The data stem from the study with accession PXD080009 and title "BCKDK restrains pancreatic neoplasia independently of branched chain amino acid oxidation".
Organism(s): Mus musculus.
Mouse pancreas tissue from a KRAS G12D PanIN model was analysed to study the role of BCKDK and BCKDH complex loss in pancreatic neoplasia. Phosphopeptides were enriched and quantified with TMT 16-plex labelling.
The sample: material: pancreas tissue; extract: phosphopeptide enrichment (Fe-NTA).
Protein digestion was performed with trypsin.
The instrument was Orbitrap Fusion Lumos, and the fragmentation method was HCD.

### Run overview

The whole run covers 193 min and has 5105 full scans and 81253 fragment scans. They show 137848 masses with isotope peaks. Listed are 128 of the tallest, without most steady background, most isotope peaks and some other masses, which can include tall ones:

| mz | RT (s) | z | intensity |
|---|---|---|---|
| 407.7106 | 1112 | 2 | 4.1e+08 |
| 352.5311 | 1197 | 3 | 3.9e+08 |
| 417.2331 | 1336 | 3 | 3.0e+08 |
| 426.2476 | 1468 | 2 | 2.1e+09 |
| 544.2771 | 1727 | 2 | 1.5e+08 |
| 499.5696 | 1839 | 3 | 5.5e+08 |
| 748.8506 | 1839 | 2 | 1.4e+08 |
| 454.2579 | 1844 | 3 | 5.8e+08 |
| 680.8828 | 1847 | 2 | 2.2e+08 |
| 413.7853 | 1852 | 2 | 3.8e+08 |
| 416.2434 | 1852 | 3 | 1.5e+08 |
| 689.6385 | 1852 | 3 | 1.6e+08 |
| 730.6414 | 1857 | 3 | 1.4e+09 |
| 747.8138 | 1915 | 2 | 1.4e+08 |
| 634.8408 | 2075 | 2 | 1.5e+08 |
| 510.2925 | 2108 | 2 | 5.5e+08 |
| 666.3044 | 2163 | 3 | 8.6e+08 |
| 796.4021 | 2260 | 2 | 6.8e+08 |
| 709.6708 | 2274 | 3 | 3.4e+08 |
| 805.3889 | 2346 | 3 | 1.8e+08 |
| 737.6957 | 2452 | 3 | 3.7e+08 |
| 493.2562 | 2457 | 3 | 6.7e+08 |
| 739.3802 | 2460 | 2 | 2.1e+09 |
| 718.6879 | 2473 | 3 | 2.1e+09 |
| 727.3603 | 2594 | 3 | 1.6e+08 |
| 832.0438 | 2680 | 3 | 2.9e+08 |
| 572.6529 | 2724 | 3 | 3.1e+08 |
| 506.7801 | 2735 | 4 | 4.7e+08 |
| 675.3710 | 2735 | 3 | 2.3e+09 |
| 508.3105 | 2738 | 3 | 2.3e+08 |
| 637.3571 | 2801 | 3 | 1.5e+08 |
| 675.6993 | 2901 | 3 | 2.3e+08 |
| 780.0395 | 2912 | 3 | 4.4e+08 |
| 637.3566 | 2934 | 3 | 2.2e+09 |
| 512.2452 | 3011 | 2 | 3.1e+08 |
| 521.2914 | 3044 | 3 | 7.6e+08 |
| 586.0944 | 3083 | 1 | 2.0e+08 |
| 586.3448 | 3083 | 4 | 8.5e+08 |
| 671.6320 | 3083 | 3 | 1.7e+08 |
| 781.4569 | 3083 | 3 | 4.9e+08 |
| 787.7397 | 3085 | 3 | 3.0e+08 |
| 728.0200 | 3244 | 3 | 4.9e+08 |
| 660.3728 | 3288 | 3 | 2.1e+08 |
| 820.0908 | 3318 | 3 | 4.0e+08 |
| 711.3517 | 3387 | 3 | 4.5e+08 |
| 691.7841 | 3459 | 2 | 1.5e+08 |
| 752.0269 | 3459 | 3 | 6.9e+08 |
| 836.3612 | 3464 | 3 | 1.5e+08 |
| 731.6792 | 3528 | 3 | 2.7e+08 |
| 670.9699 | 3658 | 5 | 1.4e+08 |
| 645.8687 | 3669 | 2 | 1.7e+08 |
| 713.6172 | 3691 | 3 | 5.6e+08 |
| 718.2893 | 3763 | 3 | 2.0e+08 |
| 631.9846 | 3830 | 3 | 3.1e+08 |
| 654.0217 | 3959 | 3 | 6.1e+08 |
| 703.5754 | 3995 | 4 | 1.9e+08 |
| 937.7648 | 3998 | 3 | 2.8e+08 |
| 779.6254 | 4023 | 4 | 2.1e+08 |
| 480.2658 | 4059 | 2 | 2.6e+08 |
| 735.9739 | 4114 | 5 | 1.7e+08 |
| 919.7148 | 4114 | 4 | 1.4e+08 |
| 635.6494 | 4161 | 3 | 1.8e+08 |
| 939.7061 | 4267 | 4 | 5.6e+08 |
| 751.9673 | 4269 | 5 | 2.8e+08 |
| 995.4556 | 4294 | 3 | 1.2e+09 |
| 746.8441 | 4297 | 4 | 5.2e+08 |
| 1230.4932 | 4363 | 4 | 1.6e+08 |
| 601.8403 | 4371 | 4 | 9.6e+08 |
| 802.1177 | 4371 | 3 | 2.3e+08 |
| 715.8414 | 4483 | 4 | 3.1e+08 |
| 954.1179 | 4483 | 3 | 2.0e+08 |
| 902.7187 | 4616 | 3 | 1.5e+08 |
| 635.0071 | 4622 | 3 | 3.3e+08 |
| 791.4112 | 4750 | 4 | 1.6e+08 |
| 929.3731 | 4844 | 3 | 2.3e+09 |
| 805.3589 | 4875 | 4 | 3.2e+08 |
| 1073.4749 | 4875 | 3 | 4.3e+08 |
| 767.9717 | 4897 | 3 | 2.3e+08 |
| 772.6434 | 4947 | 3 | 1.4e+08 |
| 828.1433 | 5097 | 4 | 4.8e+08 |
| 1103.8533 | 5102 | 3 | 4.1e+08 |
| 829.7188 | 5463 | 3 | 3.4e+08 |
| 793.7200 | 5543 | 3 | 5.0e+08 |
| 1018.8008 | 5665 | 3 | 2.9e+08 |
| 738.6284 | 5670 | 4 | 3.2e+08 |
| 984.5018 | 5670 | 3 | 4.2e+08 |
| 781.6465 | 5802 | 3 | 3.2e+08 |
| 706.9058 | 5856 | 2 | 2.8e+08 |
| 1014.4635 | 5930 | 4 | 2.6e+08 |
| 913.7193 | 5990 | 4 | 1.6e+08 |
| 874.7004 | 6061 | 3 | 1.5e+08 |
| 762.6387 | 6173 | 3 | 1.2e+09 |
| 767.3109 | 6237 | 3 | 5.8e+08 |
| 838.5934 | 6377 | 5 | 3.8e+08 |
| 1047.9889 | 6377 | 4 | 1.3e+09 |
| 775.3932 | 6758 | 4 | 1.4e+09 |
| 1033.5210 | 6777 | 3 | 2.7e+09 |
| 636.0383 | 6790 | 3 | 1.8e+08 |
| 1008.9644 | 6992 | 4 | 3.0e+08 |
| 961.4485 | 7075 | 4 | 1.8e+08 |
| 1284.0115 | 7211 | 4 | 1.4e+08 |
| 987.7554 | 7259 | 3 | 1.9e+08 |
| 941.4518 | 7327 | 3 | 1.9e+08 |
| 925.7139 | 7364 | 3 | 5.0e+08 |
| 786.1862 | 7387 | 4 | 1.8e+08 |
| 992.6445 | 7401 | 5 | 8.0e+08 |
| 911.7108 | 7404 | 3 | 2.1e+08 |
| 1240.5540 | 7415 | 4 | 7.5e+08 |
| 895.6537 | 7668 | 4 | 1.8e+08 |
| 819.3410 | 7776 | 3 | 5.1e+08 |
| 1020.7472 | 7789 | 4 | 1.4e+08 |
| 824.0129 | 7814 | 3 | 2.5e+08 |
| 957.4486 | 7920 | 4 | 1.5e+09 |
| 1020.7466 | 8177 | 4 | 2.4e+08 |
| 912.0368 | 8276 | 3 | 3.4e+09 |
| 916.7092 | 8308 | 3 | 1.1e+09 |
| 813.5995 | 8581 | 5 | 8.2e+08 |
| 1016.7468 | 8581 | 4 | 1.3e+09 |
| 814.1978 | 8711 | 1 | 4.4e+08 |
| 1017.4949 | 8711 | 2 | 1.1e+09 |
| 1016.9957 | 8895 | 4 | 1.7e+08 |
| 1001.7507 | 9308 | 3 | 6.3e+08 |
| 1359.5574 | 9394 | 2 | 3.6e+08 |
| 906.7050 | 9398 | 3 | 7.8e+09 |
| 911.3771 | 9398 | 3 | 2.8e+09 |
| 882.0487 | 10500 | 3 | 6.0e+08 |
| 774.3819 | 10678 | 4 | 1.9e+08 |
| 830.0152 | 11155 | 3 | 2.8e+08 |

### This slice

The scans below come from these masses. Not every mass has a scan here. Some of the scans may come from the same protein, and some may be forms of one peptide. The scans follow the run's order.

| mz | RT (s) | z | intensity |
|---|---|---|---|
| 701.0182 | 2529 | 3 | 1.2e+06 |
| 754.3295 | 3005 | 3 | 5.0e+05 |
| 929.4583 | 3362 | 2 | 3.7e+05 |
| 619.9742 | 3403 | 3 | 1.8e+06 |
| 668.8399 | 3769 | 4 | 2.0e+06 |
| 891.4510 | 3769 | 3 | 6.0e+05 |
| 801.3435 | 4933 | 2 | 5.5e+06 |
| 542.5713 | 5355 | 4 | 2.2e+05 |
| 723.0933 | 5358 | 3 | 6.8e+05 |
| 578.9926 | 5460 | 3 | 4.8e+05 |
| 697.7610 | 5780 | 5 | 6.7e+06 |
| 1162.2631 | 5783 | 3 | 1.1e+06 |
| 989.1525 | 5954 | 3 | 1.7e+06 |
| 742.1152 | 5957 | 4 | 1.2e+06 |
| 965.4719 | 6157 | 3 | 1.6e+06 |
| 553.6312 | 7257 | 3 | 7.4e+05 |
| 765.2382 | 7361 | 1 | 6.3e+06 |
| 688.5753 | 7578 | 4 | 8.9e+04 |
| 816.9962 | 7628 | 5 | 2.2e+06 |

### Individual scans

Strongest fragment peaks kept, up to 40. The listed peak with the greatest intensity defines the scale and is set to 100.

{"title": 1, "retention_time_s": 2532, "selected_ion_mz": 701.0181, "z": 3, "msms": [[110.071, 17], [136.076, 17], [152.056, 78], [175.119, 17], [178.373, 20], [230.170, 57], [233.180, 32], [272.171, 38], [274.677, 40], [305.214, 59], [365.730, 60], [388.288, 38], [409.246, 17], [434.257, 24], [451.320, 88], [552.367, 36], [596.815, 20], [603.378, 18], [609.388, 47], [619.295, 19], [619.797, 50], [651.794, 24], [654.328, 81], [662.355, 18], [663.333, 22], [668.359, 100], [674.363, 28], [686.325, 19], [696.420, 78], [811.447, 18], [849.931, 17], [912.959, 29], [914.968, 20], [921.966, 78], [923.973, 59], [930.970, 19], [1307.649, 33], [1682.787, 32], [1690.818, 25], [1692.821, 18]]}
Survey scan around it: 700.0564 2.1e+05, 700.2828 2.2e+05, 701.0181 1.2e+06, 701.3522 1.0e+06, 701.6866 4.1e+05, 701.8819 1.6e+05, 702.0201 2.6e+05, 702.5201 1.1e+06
Call: (+304.21)-SRLS(+79.97)SSSSNDSGTK(+304.21)
Reliability: 95%
Protein: AHNAK nucleoprotein (Ahnak, E9Q616)
Annotation: 451.320 -> y1; 552.367 -> y2; 609.388 -> y3; 696.420 -> y4; 811.447 -> y5; 274.677 -> b2(2+); 365.730 -> b4-H3PO4(2+); 409.246 -> b5-H3PO4(2+); 596.815 -> b9-H3PO4(2+); 1307.649 -> b10-H3PO4; 654.328 -> b10-H3PO4(2+); 668.359 -> prec-H3PO4(3+); 305.214 -> whole tag

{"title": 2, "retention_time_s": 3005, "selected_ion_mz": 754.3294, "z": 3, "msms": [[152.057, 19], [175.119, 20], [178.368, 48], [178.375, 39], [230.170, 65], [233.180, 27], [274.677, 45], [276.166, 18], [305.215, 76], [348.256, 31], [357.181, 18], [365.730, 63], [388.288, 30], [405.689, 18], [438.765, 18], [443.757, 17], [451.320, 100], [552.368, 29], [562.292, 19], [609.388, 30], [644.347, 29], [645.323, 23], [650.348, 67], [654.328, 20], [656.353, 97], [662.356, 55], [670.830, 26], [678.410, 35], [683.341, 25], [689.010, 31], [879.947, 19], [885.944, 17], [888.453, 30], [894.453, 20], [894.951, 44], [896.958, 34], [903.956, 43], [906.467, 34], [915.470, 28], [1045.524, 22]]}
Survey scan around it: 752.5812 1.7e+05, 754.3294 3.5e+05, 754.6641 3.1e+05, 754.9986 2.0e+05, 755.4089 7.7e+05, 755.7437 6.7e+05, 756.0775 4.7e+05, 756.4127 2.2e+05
Call: (+304.21)-SRLS(+79.97)SSS(+79.97)SNDS(+79.97)GTK(+304.21)
Reliability: 20%
Alternative assignments: (+304.21)-SRLS(+79.97)SS(+79.97)SSNDS(+79.97)GTK(+304.21) (20%); (+304.21)-SRLS(+79.97)SSSS(+79.97)NDS(+79.97)GTK(+304.21) (20%); (+304.21)-SRLS(+79.97)S(+79.97)SSSNDS(+79.97)GTK(+304.21) (10%)
Localization is not certain.
Protein: AHNAK nucleoprotein (Ahnak, E9Q616), if the peptide is right
Annotation (best match): 451.320 -> y1; 552.368 -> y2; 609.388 -> y3; 274.677 -> b2(2+); 915.470 -> b5; 678.410 -> y4-H3PO4; 365.730 -> b4-H3PO4(2+); 305.215 -> whole tag

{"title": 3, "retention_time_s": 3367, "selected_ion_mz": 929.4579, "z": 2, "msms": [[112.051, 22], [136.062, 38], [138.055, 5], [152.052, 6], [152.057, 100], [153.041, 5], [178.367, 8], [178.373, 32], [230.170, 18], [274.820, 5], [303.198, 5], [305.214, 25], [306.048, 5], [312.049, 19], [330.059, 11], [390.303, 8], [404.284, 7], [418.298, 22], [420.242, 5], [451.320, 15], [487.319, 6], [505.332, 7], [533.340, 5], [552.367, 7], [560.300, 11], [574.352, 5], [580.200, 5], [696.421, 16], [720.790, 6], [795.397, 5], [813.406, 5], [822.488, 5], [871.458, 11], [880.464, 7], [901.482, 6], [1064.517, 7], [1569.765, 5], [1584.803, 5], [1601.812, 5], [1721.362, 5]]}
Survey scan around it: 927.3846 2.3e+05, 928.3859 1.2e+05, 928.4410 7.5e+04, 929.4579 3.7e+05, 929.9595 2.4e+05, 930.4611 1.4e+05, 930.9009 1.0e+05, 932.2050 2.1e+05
Compared with scan 1, the neutral mass is about 243.13 Da lighter. Recurring here: that scan's y1, y2 and y4.
Call: (+304.21)-LSS(+79.97)SSSNDSGTK(+304.21)
Reliability: 50%
Alternative assignments: (+304.21)-LSSS(+79.97)SSNDSGTK(+304.21) (20%); (+304.21)-LSSSS(+79.97)SNDSGTK(+304.21) (15%); (+304.21)-LSSSSS(+79.97)NDSGTK(+304.21) (10%)
Localization is not certain.
Protein: AHNAK nucleoprotein (Ahnak, E9Q616)
Annotation (best match): 451.320 -> y1; 552.367 -> y2; 696.421 -> y4; 418.298 -> b1; 505.332 -> b2; 487.319 -> b2-H2O; 574.352 -> b3-H3PO4; 1064.517 -> b8-H3PO4; 390.303 -> a1; 880.464 -> prec-H3PO4(2+); 305.214 -> whole tag

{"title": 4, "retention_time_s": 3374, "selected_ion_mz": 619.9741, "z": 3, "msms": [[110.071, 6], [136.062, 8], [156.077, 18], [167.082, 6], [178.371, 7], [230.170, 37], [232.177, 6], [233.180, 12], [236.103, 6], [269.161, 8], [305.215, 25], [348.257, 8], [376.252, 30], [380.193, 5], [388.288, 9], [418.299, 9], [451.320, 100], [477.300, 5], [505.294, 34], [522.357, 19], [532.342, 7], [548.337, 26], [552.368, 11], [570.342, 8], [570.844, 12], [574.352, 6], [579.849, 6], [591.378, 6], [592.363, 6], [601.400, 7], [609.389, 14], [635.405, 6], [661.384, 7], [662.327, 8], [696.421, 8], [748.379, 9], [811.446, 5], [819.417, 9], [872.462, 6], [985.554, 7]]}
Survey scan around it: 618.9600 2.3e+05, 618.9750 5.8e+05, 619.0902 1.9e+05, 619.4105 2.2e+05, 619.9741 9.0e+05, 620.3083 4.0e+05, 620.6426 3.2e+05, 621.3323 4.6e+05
Call: (+304.21)-LSSS(+79.97)SSNDSGTK(+304.21)
Reliability: 30%
Alternative assignments: (+304.21)-LSSSS(+79.97)SNDSGTK(+304.21) (30%); (+304.21)-LSSSSS(+79.97)NDSGTK(+304.21) (20%); (+304.21)-LSS(+79.97)SSSNDSGTK(+304.21) (10%)
Localization is not certain.
Protein: AHNAK nucleoprotein (Ahnak, E9Q616)
Annotation (best match): 451.320 -> y1; 552.368 -> y2; 609.389 -> y3; 696.421 -> y4; 811.446 -> y5; 418.299 -> b1; 592.363 -> b3; 591.378 -> y3-H2O; 574.352 -> b3-H2O; 661.384 -> b4-H3PO4; 305.215 -> whole tag

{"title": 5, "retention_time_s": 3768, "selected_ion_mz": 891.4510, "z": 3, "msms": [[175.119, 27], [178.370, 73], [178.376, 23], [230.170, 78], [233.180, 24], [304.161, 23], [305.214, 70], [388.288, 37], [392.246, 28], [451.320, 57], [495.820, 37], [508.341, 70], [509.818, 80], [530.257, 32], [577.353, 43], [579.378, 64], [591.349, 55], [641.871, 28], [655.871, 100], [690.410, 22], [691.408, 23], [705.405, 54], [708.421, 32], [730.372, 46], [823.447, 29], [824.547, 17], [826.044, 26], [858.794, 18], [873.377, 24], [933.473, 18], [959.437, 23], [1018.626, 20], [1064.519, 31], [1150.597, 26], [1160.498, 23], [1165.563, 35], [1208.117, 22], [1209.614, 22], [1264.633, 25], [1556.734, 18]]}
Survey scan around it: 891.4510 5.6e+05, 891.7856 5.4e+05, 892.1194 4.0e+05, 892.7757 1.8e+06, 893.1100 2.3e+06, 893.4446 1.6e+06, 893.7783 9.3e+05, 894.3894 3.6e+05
Call: (+304.21)-SK(+304.21)GHYEVTGS(+79.97)DDEAGK(+304.21)
Reliability: 95%
Protein: AHNAK nucleoprotein (Ahnak, E9Q616)
Annotation: 451.320 -> y1; 508.341 -> y2; 579.378 -> y3; 708.421 -> y4; 823.447 -> y5; 392.246 -> b1; 824.547 -> b2; 1018.626 -> b4; 509.818 -> b4(2+); 591.349 -> b5(2+); 655.871 -> b6(2+); 705.405 -> b7(2+); 690.410 -> y4-H2O; 1064.519 -> y8-H3PO4; 1165.563 -> y9-H3PO4; 1264.633 -> y10-H3PO4; 1556.734 -> y12-H3PO4; 858.794 -> prec-H3PO4(3+); 305.214 -> whole tag

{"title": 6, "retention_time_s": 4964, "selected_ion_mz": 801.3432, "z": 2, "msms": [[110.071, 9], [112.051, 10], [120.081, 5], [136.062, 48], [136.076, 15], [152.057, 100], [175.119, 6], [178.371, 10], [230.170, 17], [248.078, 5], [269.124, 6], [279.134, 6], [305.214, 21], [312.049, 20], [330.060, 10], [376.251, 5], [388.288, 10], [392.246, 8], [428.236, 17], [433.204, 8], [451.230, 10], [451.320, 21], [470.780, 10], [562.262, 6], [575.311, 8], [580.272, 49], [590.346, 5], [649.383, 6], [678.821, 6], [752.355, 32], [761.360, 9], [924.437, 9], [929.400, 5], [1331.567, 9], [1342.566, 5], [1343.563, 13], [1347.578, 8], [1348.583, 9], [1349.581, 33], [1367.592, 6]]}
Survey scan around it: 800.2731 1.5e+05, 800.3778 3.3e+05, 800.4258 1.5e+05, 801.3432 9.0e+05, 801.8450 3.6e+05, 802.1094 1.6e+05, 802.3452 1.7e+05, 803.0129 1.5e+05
Call: (+304.21)-SNS(+79.97)FSDEREF
Reliability: 85%
Protein: AHNAK nucleoprotein (Ahnak, E9Q616)
Annotation: 451.230 -> y3; 580.272 -> y4; 929.400 -> y7; 392.246 -> b1; 562.262 -> y4-H2O; 575.311 -> b3-H3PO4; 924.437 -> b6-H3PO4; 752.355 -> prec-H3PO4(2+); 120.081 -> F immonium; 305.214 -> whole tag

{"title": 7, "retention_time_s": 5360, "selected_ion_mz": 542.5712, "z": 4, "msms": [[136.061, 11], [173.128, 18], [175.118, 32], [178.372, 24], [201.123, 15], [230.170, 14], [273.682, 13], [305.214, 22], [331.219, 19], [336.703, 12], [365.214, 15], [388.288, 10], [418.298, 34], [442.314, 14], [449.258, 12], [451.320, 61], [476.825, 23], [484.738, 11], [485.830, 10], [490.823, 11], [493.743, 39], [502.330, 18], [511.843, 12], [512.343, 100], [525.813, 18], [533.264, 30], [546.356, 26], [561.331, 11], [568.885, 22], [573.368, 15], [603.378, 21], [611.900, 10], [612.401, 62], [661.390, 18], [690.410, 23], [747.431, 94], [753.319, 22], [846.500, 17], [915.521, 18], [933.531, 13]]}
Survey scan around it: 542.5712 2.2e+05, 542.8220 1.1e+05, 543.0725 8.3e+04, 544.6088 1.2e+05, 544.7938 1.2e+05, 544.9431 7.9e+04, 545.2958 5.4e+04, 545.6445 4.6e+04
Call: (+304.21)-LQGSGVSLAS(+79.97)K(+304.21)K(+304.21)
Reliability: 99%
Protein: AHNAK nucleoprotein (Ahnak, E9Q616)
Annotation: 451.320 -> y1; 442.314 -> y2(2+); 525.813 -> y3(2+); 561.331 -> y4(2+); 661.390 -> y6(2+); 418.298 -> b1; 546.356 -> b2; 603.378 -> b3; 690.410 -> b4; 747.431 -> b5; 846.500 -> b6; 933.531 -> b7; 476.825 -> y3-H3PO4(2+); 512.343 -> y4-H3PO4(2+); 568.885 -> y5-H3PO4(2+); 612.401 -> y6-H3PO4(2+); 915.521 -> b7-H2O; 173.128 -> internal SL-CO; 201.123 -> internal SL; 305.214 -> whole tag

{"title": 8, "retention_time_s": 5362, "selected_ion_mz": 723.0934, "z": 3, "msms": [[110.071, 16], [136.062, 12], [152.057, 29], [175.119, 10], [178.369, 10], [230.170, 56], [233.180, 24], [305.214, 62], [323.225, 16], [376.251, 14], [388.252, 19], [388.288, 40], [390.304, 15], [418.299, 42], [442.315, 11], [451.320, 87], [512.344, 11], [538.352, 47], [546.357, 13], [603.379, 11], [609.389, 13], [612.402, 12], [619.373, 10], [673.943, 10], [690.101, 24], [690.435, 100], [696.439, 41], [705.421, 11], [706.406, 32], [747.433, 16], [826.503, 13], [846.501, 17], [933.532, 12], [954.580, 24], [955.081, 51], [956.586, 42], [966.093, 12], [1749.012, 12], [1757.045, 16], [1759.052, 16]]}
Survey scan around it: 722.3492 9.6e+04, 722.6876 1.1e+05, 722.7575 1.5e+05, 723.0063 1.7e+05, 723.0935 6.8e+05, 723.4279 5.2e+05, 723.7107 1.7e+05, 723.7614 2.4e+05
Same neutral mass as scan 7, at another charge and at about the same time. The peaks in common include scan 7's b1, b2, b3, b5, b6, b7, y1 and y2(2+).
Call: (+304.21)-LQGSGVSLAS(+79.97)K(+304.21)K(+304.21)
Reliability: 99%
Protein: AHNAK nucleoprotein (Ahnak, E9Q616)
Annotation: 451.320 -> y1; 442.315 -> y2(2+); 418.299 -> b1; 546.357 -> b2; 603.379 -> b3; 747.433 -> b5; 846.501 -> b6; 933.532 -> b7; 512.344 -> y4-H3PO4(2+); 612.402 -> y6-H3PO4(2+); 826.503 -> y11-H3PO4(2+); 390.304 -> a1; 690.435 -> prec-H3PO4(3+); 305.214 -> whole tag

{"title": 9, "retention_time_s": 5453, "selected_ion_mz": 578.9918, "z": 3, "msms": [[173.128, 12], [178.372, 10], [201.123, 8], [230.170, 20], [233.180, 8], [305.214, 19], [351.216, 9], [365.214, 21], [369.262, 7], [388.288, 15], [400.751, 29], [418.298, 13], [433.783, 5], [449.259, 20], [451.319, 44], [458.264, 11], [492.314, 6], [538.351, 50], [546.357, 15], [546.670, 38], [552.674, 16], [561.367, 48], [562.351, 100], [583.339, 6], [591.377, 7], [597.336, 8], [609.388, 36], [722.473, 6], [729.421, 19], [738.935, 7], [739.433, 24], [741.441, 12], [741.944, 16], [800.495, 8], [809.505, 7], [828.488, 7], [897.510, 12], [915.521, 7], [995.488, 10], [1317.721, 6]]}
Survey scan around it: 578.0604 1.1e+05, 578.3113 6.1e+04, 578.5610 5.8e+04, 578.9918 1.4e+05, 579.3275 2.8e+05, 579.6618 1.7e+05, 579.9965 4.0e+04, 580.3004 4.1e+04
Against scan 7, the neutral mass is about 432.30 Da lighter. The peaks in common include that scan's b1, b2 and y1.
Call: (+304.21)-LQGS(+79.97)GVSLASK(+304.21)
Reliability: 99%
Protein: AHNAK nucleoprotein (Ahnak, E9Q616)
Annotation: 451.319 -> y1; 538.351 -> y2; 609.388 -> y3; 722.473 -> y4; 809.505 -> y5; 418.298 -> b1; 546.357 -> b2; 591.377 -> y3-H2O; 729.421 -> b5-H3PO4; 828.488 -> b6-H3PO4; 915.521 -> b7-H3PO4; 995.488 -> b7-H2O; 305.214 -> whole tag

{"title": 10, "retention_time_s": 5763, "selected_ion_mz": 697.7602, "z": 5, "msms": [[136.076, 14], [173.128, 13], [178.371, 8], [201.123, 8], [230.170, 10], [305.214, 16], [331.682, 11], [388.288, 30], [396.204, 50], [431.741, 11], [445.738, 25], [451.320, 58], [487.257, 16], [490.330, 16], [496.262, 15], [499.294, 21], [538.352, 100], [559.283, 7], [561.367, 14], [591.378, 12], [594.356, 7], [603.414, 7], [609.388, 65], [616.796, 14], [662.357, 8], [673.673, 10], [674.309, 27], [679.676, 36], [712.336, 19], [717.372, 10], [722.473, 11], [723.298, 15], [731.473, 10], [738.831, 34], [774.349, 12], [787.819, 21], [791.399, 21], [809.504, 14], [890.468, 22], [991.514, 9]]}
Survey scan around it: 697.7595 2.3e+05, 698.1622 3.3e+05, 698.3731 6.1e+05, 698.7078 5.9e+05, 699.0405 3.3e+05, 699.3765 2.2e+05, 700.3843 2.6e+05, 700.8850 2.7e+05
Compared with scan 9, the neutral mass is about 1749.81 Da heavier. Shared peaks include scan 9's y1, y2, y3, y4 and y5.
Call: (+304.21)-GHYEVTGS(+79.97)DDEAGK(+304.21)LQGSGVSLASK(+304.21)
Reliability: 95%
Protein: AHNAK nucleoprotein (Ahnak, E9Q616)
Annotation: 451.320 -> y1; 538.352 -> y2; 609.388 -> y3; 722.473 -> y4; 809.504 -> y5; 499.294 -> b2; 662.357 -> b3; 331.682 -> b3(2+); 791.399 -> b4; 396.204 -> b4(2+); 890.468 -> b5; 445.738 -> b5(2+); 991.514 -> b6; 496.262 -> b6(2+); 723.298 -> b10(2+); 787.819 -> b11(2+); 712.336 -> b14(3+); 591.378 -> y3-H2O; 487.257 -> b6-H2O(2+); 559.283 -> b8-H3PO4(2+); 616.796 -> b9-H3PO4(2+); 674.309 -> b10-H3PO4(2+); 738.831 -> b11-H3PO4(2+); 774.349 -> b12-H3PO4(2+); 173.128 -> internal VT-CO; 201.123 -> internal VT; 490.330 -> internal GK(+304.21); 561.367 -> internal AGK(+304.21); 603.414 -> internal GK(+304.21)L; 731.473 -> internal GK(+304.21)LQ; 136.076 -> Y immonium; 305.214 -> whole tag

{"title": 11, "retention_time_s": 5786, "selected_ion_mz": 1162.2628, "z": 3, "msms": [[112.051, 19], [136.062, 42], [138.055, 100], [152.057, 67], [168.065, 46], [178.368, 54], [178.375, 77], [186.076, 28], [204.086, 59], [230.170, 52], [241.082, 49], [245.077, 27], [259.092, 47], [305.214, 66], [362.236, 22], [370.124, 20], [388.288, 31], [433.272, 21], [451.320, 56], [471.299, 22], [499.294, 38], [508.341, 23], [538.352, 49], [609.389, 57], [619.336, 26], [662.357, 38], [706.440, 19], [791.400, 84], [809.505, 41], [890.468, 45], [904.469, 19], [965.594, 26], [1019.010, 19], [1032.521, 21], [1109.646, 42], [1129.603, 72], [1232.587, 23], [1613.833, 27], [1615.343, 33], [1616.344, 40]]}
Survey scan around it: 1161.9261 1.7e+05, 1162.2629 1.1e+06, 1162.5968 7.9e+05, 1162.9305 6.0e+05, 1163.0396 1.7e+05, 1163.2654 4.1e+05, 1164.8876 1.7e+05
Same neutral mass as scan 10, in a different charge state and at about the same time. Recurring here: scan 10's b2, b3, b4, b5, y1, y2, y3 and y5.
Call: (+304.21)-GHYEVTGS(+79.97)DDEAGK(+304.21)LQGSGVSLASK(+304.21)
Reliability: 65%
Alternative assignments: (+304.21)-GHYEVT(+79.97)GSDDEAGK(+304.21)LQGSGVSLASK(+304.21) (30%)
Localization is not certain.
Protein: AHNAK nucleoprotein (Ahnak, E9Q616)
Annotation (best match): 451.320 -> y1; 538.352 -> y2; 609.389 -> y3; 809.505 -> y5; 965.594 -> y7; 1109.646 -> y9; 362.236 -> b1; 499.294 -> b2; 662.357 -> b3; 791.400 -> b4; 890.468 -> b5; 1232.587 -> b9-H3PO4; 1019.010 -> b14-H3PO4(2+); 471.299 -> a2; 1129.603 -> prec-H3PO4(3+); 305.214 -> whole tag

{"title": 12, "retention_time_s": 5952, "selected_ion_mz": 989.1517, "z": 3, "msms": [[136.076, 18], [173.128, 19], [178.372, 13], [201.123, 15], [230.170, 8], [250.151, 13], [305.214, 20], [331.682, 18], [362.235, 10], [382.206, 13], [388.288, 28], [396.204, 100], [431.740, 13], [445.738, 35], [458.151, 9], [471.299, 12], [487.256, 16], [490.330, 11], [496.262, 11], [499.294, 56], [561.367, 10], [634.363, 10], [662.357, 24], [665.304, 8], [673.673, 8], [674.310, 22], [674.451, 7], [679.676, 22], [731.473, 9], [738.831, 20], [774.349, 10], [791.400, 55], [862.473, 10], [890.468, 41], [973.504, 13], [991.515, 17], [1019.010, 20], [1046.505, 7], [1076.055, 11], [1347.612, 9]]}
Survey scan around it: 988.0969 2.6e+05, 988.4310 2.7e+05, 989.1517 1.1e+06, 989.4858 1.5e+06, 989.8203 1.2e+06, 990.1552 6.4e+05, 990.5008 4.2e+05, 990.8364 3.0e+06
Relative to scan 10, this peptide measures about 519.33 Da lighter. Shared peaks include scan 10's b3, b3(2+), b4, b4(2+), b5, b5(2+), b6 and b6(2+).
Call: (+304.21)-GHYEVTGS(+79.97)DDEAGK(+304.21)LQGSGVSLA
Reliability: 90%
Protein: AHNAK nucleoprotein (Ahnak, E9Q616)
Annotation: 362.235 -> b1; 499.294 -> b2; 250.151 -> b2(2+); 662.357 -> b3; 331.682 -> b3(2+); 791.400 -> b4; 396.204 -> b4(2+); 890.468 -> b5; 445.738 -> b5(2+); 991.515 -> b6; 496.262 -> b6(2+); 973.504 -> b6-H2O; 487.256 -> b6-H2O(2+); 1347.612 -> b10-H3PO4; 674.310 -> b10-H3PO4(2+); 738.831 -> b11-H3PO4(2+); 774.349 -> b12-H3PO4(2+); 1019.010 -> b14-H3PO4(2+); 471.299 -> a2; 634.363 -> a3; 862.473 -> a5; 173.128 -> internal VT-CO; 201.123 -> internal VT; 490.330 -> internal GK(+304.21); 561.367 -> internal AGK(+304.21); 674.451 -> internal K(+304.21)LQ; 731.473 -> internal GK(+304.21)LQ; 136.076 -> Y immonium; 305.214 -> whole tag

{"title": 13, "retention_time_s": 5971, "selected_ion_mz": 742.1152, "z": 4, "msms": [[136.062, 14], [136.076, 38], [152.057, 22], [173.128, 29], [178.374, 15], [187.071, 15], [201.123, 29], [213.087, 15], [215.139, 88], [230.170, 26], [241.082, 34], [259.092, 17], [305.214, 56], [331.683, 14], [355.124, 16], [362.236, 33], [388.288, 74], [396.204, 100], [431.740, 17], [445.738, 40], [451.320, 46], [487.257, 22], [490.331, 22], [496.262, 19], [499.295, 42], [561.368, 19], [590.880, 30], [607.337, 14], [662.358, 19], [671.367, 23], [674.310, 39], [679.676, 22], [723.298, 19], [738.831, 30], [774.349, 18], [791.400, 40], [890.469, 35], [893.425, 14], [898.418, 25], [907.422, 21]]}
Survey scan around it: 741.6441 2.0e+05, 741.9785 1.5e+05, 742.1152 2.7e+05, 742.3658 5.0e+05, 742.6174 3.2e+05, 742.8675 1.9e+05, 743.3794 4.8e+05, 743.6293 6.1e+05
Same neutral mass as scan 12, at another charge and at about the same time. The peaks in common include scan 12's b2, b3, b3(2+), b4, b4(2+), b5, b5(2+) and b6(2+).
Call: (+304.21)-GHYEVTGS(+79.97)DDEAGK(+304.21)LQGSGVSLA
Reliability: 65%
Alternative assignments: (+304.21)-GHYEVT(+79.97)GSDDEAGK(+304.21)LQGSGVSLA (25%)
Localization is not certain.
Protein: AHNAK nucleoprotein (Ahnak, E9Q616)
Annotation (best match): 362.236 -> b1; 499.295 -> b2; 662.358 -> b3; 331.683 -> b3(2+); 791.400 -> b4; 396.204 -> b4(2+); 890.469 -> b5; 445.738 -> b5(2+); 496.262 -> b6(2+); 723.298 -> b10(2+); 487.257 -> b6-H2O(2+); 674.310 -> b10-H3PO4(2+); 738.831 -> b11-H3PO4(2+); 774.349 -> b12-H3PO4(2+); 173.128 -> internal VT-CO; 201.123 -> internal VT; 490.331 -> internal GK(+304.21); 561.368 -> internal AGK(+304.21); 136.076 -> Y immonium; 305.214 -> whole tag

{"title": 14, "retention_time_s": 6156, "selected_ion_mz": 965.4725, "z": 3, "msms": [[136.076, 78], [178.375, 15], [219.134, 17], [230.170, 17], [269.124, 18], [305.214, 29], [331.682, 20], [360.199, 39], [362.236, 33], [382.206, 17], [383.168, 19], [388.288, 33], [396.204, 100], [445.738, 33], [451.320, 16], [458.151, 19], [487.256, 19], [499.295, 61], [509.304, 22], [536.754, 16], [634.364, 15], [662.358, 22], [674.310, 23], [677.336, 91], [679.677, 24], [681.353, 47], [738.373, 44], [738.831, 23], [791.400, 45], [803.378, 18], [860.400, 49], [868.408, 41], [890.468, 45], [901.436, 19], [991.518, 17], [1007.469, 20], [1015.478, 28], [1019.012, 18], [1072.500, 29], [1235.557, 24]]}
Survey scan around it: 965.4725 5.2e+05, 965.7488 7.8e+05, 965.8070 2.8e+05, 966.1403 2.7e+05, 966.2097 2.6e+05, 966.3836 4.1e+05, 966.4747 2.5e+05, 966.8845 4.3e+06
Relative to scan 12, the neutral mass is about 71.04 Da lighter. The peaks in common include that scan's b2, b3, b3(2+), b4, b4(2+), b5, b5(2+) and b6.
Call: (+304.21)-GHYEVTGS(+79.97)DDEAGK(+304.21)LQGSGVSL
Reliability: 75%
Alternative assignments: (+304.21)-GHYEVT(+79.97)GSDDEAGK(+304.21)LQGSGVSL (15%)
Localization is not certain.
Protein: AHNAK nucleoprotein (Ahnak, E9Q616)
Annotation (best match): 219.134 -> y2; 362.236 -> b1; 499.295 -> b2; 662.358 -> b3; 331.682 -> b3(2+); 791.400 -> b4; 396.204 -> b4(2+); 890.468 -> b5; 445.738 -> b5(2+); 991.518 -> b6; 487.256 -> b6-H2O(2+); 674.310 -> b10-H3PO4(2+); 738.831 -> b11-H3PO4(2+); 1019.012 -> b14-H3PO4(2+); 634.364 -> a3; 136.076 -> Y immonium; 305.214 -> whole tag

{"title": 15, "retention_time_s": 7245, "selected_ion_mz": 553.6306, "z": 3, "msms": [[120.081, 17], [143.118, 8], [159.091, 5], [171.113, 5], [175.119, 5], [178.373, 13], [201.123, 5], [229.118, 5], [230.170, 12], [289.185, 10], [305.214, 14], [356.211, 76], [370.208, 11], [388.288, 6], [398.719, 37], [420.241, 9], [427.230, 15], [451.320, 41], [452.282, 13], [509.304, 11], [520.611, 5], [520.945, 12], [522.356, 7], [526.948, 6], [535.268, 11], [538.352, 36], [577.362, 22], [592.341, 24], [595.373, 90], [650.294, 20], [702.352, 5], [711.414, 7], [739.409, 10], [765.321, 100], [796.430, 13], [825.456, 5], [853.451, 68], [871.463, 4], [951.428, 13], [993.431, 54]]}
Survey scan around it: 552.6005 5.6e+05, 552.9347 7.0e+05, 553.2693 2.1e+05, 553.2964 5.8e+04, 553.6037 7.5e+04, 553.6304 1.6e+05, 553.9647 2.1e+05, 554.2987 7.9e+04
Call: (+304.21)-FGT(+79.97)FGGLGSK(+304.21)
Reliability: 99%
Protein: AHNAK nucleoprotein (Ahnak, E9Q616)
Annotation: 451.320 -> y1; 538.352 -> y2; 595.373 -> y3; 452.282 -> b1; 509.304 -> b2; 951.428 -> b6; 577.362 -> y3-H2O; 289.185 -> y3-H2O(2+); 592.341 -> b3-H3PO4; 739.409 -> b4-H3PO4; 796.430 -> b5-H3PO4; 853.451 -> b6-H3PO4; 143.118 -> internal GL-CO; 171.113 -> internal GL; 120.081 -> F immonium; 305.214 -> whole tag

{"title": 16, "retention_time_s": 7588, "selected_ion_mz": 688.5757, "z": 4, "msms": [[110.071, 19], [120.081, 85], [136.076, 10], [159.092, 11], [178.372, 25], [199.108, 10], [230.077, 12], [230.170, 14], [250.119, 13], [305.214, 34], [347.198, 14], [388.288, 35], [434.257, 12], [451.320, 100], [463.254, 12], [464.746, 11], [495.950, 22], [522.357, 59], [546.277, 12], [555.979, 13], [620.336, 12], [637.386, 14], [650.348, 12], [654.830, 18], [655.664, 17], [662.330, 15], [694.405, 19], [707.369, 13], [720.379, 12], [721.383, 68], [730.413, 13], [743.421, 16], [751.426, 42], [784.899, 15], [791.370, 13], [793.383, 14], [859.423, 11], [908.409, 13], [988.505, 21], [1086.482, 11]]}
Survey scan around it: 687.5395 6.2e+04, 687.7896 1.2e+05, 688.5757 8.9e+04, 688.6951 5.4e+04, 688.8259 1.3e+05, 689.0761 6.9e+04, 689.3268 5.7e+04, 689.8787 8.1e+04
Call: (+304.21)-EFS(+79.97)APST(+79.97)PTGTLEFAGGDAK(+304.21)
Reliability: 50%
Alternative assignments: (+304.21)-EFS(+79.97)APS(+79.97)TPTGTLEFAGGDAK(+304.21) (30%)
Localization is not certain.
Protein: AHNAK nucleoprotein (Ahnak, E9Q616), if the peptide is right
Annotation (best match): 451.320 -> y1; 522.357 -> y2; 637.386 -> y3; 694.405 -> y4; 751.426 -> y5; 434.257 -> b1; 650.348 -> b3-H3PO4; 721.383 -> b4-H3PO4; 1086.482 -> b7-H3PO4; 199.108 -> internal PT; 230.077 -> internal GGD; 120.081 -> F immonium; 305.214 -> whole tag

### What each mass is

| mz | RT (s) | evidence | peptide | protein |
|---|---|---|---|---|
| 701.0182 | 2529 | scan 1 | (+304.21)-SRLS(+79.97)SSSSNDSGTK(+304.21) | Ahnak |
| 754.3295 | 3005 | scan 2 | (+304.21)-SRLS(+79.97)SSS(+79.97)SNDS(+79.97)GTK(+304.21) (only a guess) | Ahnak, if the peptide is right |
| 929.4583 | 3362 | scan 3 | (+304.21)-LSS(+79.97)SSSNDSGTK(+304.21) (site uncertain) | Ahnak |
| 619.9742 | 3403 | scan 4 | (+304.21)-LSSS(+79.97)SSNDSGTK(+304.21) (site uncertain) | Ahnak |
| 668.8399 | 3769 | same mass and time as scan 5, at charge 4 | (+304.21)-SK(+304.21)GHYEVTGS(+79.97)DDEAGK(+304.21) | Ahnak |
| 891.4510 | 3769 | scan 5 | (+304.21)-SK(+304.21)GHYEVTGS(+79.97)DDEAGK(+304.21) | Ahnak |
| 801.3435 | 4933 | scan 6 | (+304.21)-SNS(+79.97)FSDEREF | Ahnak |
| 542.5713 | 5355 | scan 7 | (+304.21)-LQGSGVSLAS(+79.97)K(+304.21)K(+304.21) | Ahnak |
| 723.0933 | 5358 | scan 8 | (+304.21)-LQGSGVSLAS(+79.97)K(+304.21)K(+304.21) | Ahnak |
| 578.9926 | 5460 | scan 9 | (+304.21)-LQGS(+79.97)GVSLASK(+304.21) | Ahnak |
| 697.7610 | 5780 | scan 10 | (+304.21)-GHYEVTGS(+79.97)DDEAGK(+304.21)LQGSGVSLASK(+304.21) | Ahnak |
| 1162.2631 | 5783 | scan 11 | (+304.21)-GHYEVTGS(+79.97)DDEAGK(+304.21)LQGSGVSLASK(+304.21) (site uncertain) | Ahnak |
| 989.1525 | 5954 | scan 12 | (+304.21)-GHYEVTGS(+79.97)DDEAGK(+304.21)LQGSGVSLA | Ahnak |
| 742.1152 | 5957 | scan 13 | (+304.21)-GHYEVTGS(+79.97)DDEAGK(+304.21)LQGSGVSLA (site uncertain) | Ahnak |
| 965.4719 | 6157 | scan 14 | (+304.21)-GHYEVTGS(+79.97)DDEAGK(+304.21)LQGSGVSL (site uncertain) | Ahnak |
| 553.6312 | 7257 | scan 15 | (+304.21)-FGT(+79.97)FGGLGSK(+304.21) | Ahnak |
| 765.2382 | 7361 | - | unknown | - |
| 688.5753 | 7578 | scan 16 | (+304.21)-EFS(+79.97)APST(+79.97)PTGTLEFAGGDAK(+304.21) (only a guess) | Ahnak, if the peptide is right |
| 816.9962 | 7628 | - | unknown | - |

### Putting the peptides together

- Scans 1, 3, 4, 5, 6, 7, 8, 9, 10, 11, 12, 13, 14 and 15: 10 peptides of AHNAK nucleoprotein (Ahnak, E9Q616). These scans cover residues 5553-5562 and 5588-5639 of its 5656 residues. Scans 2 and 16 may belong here too.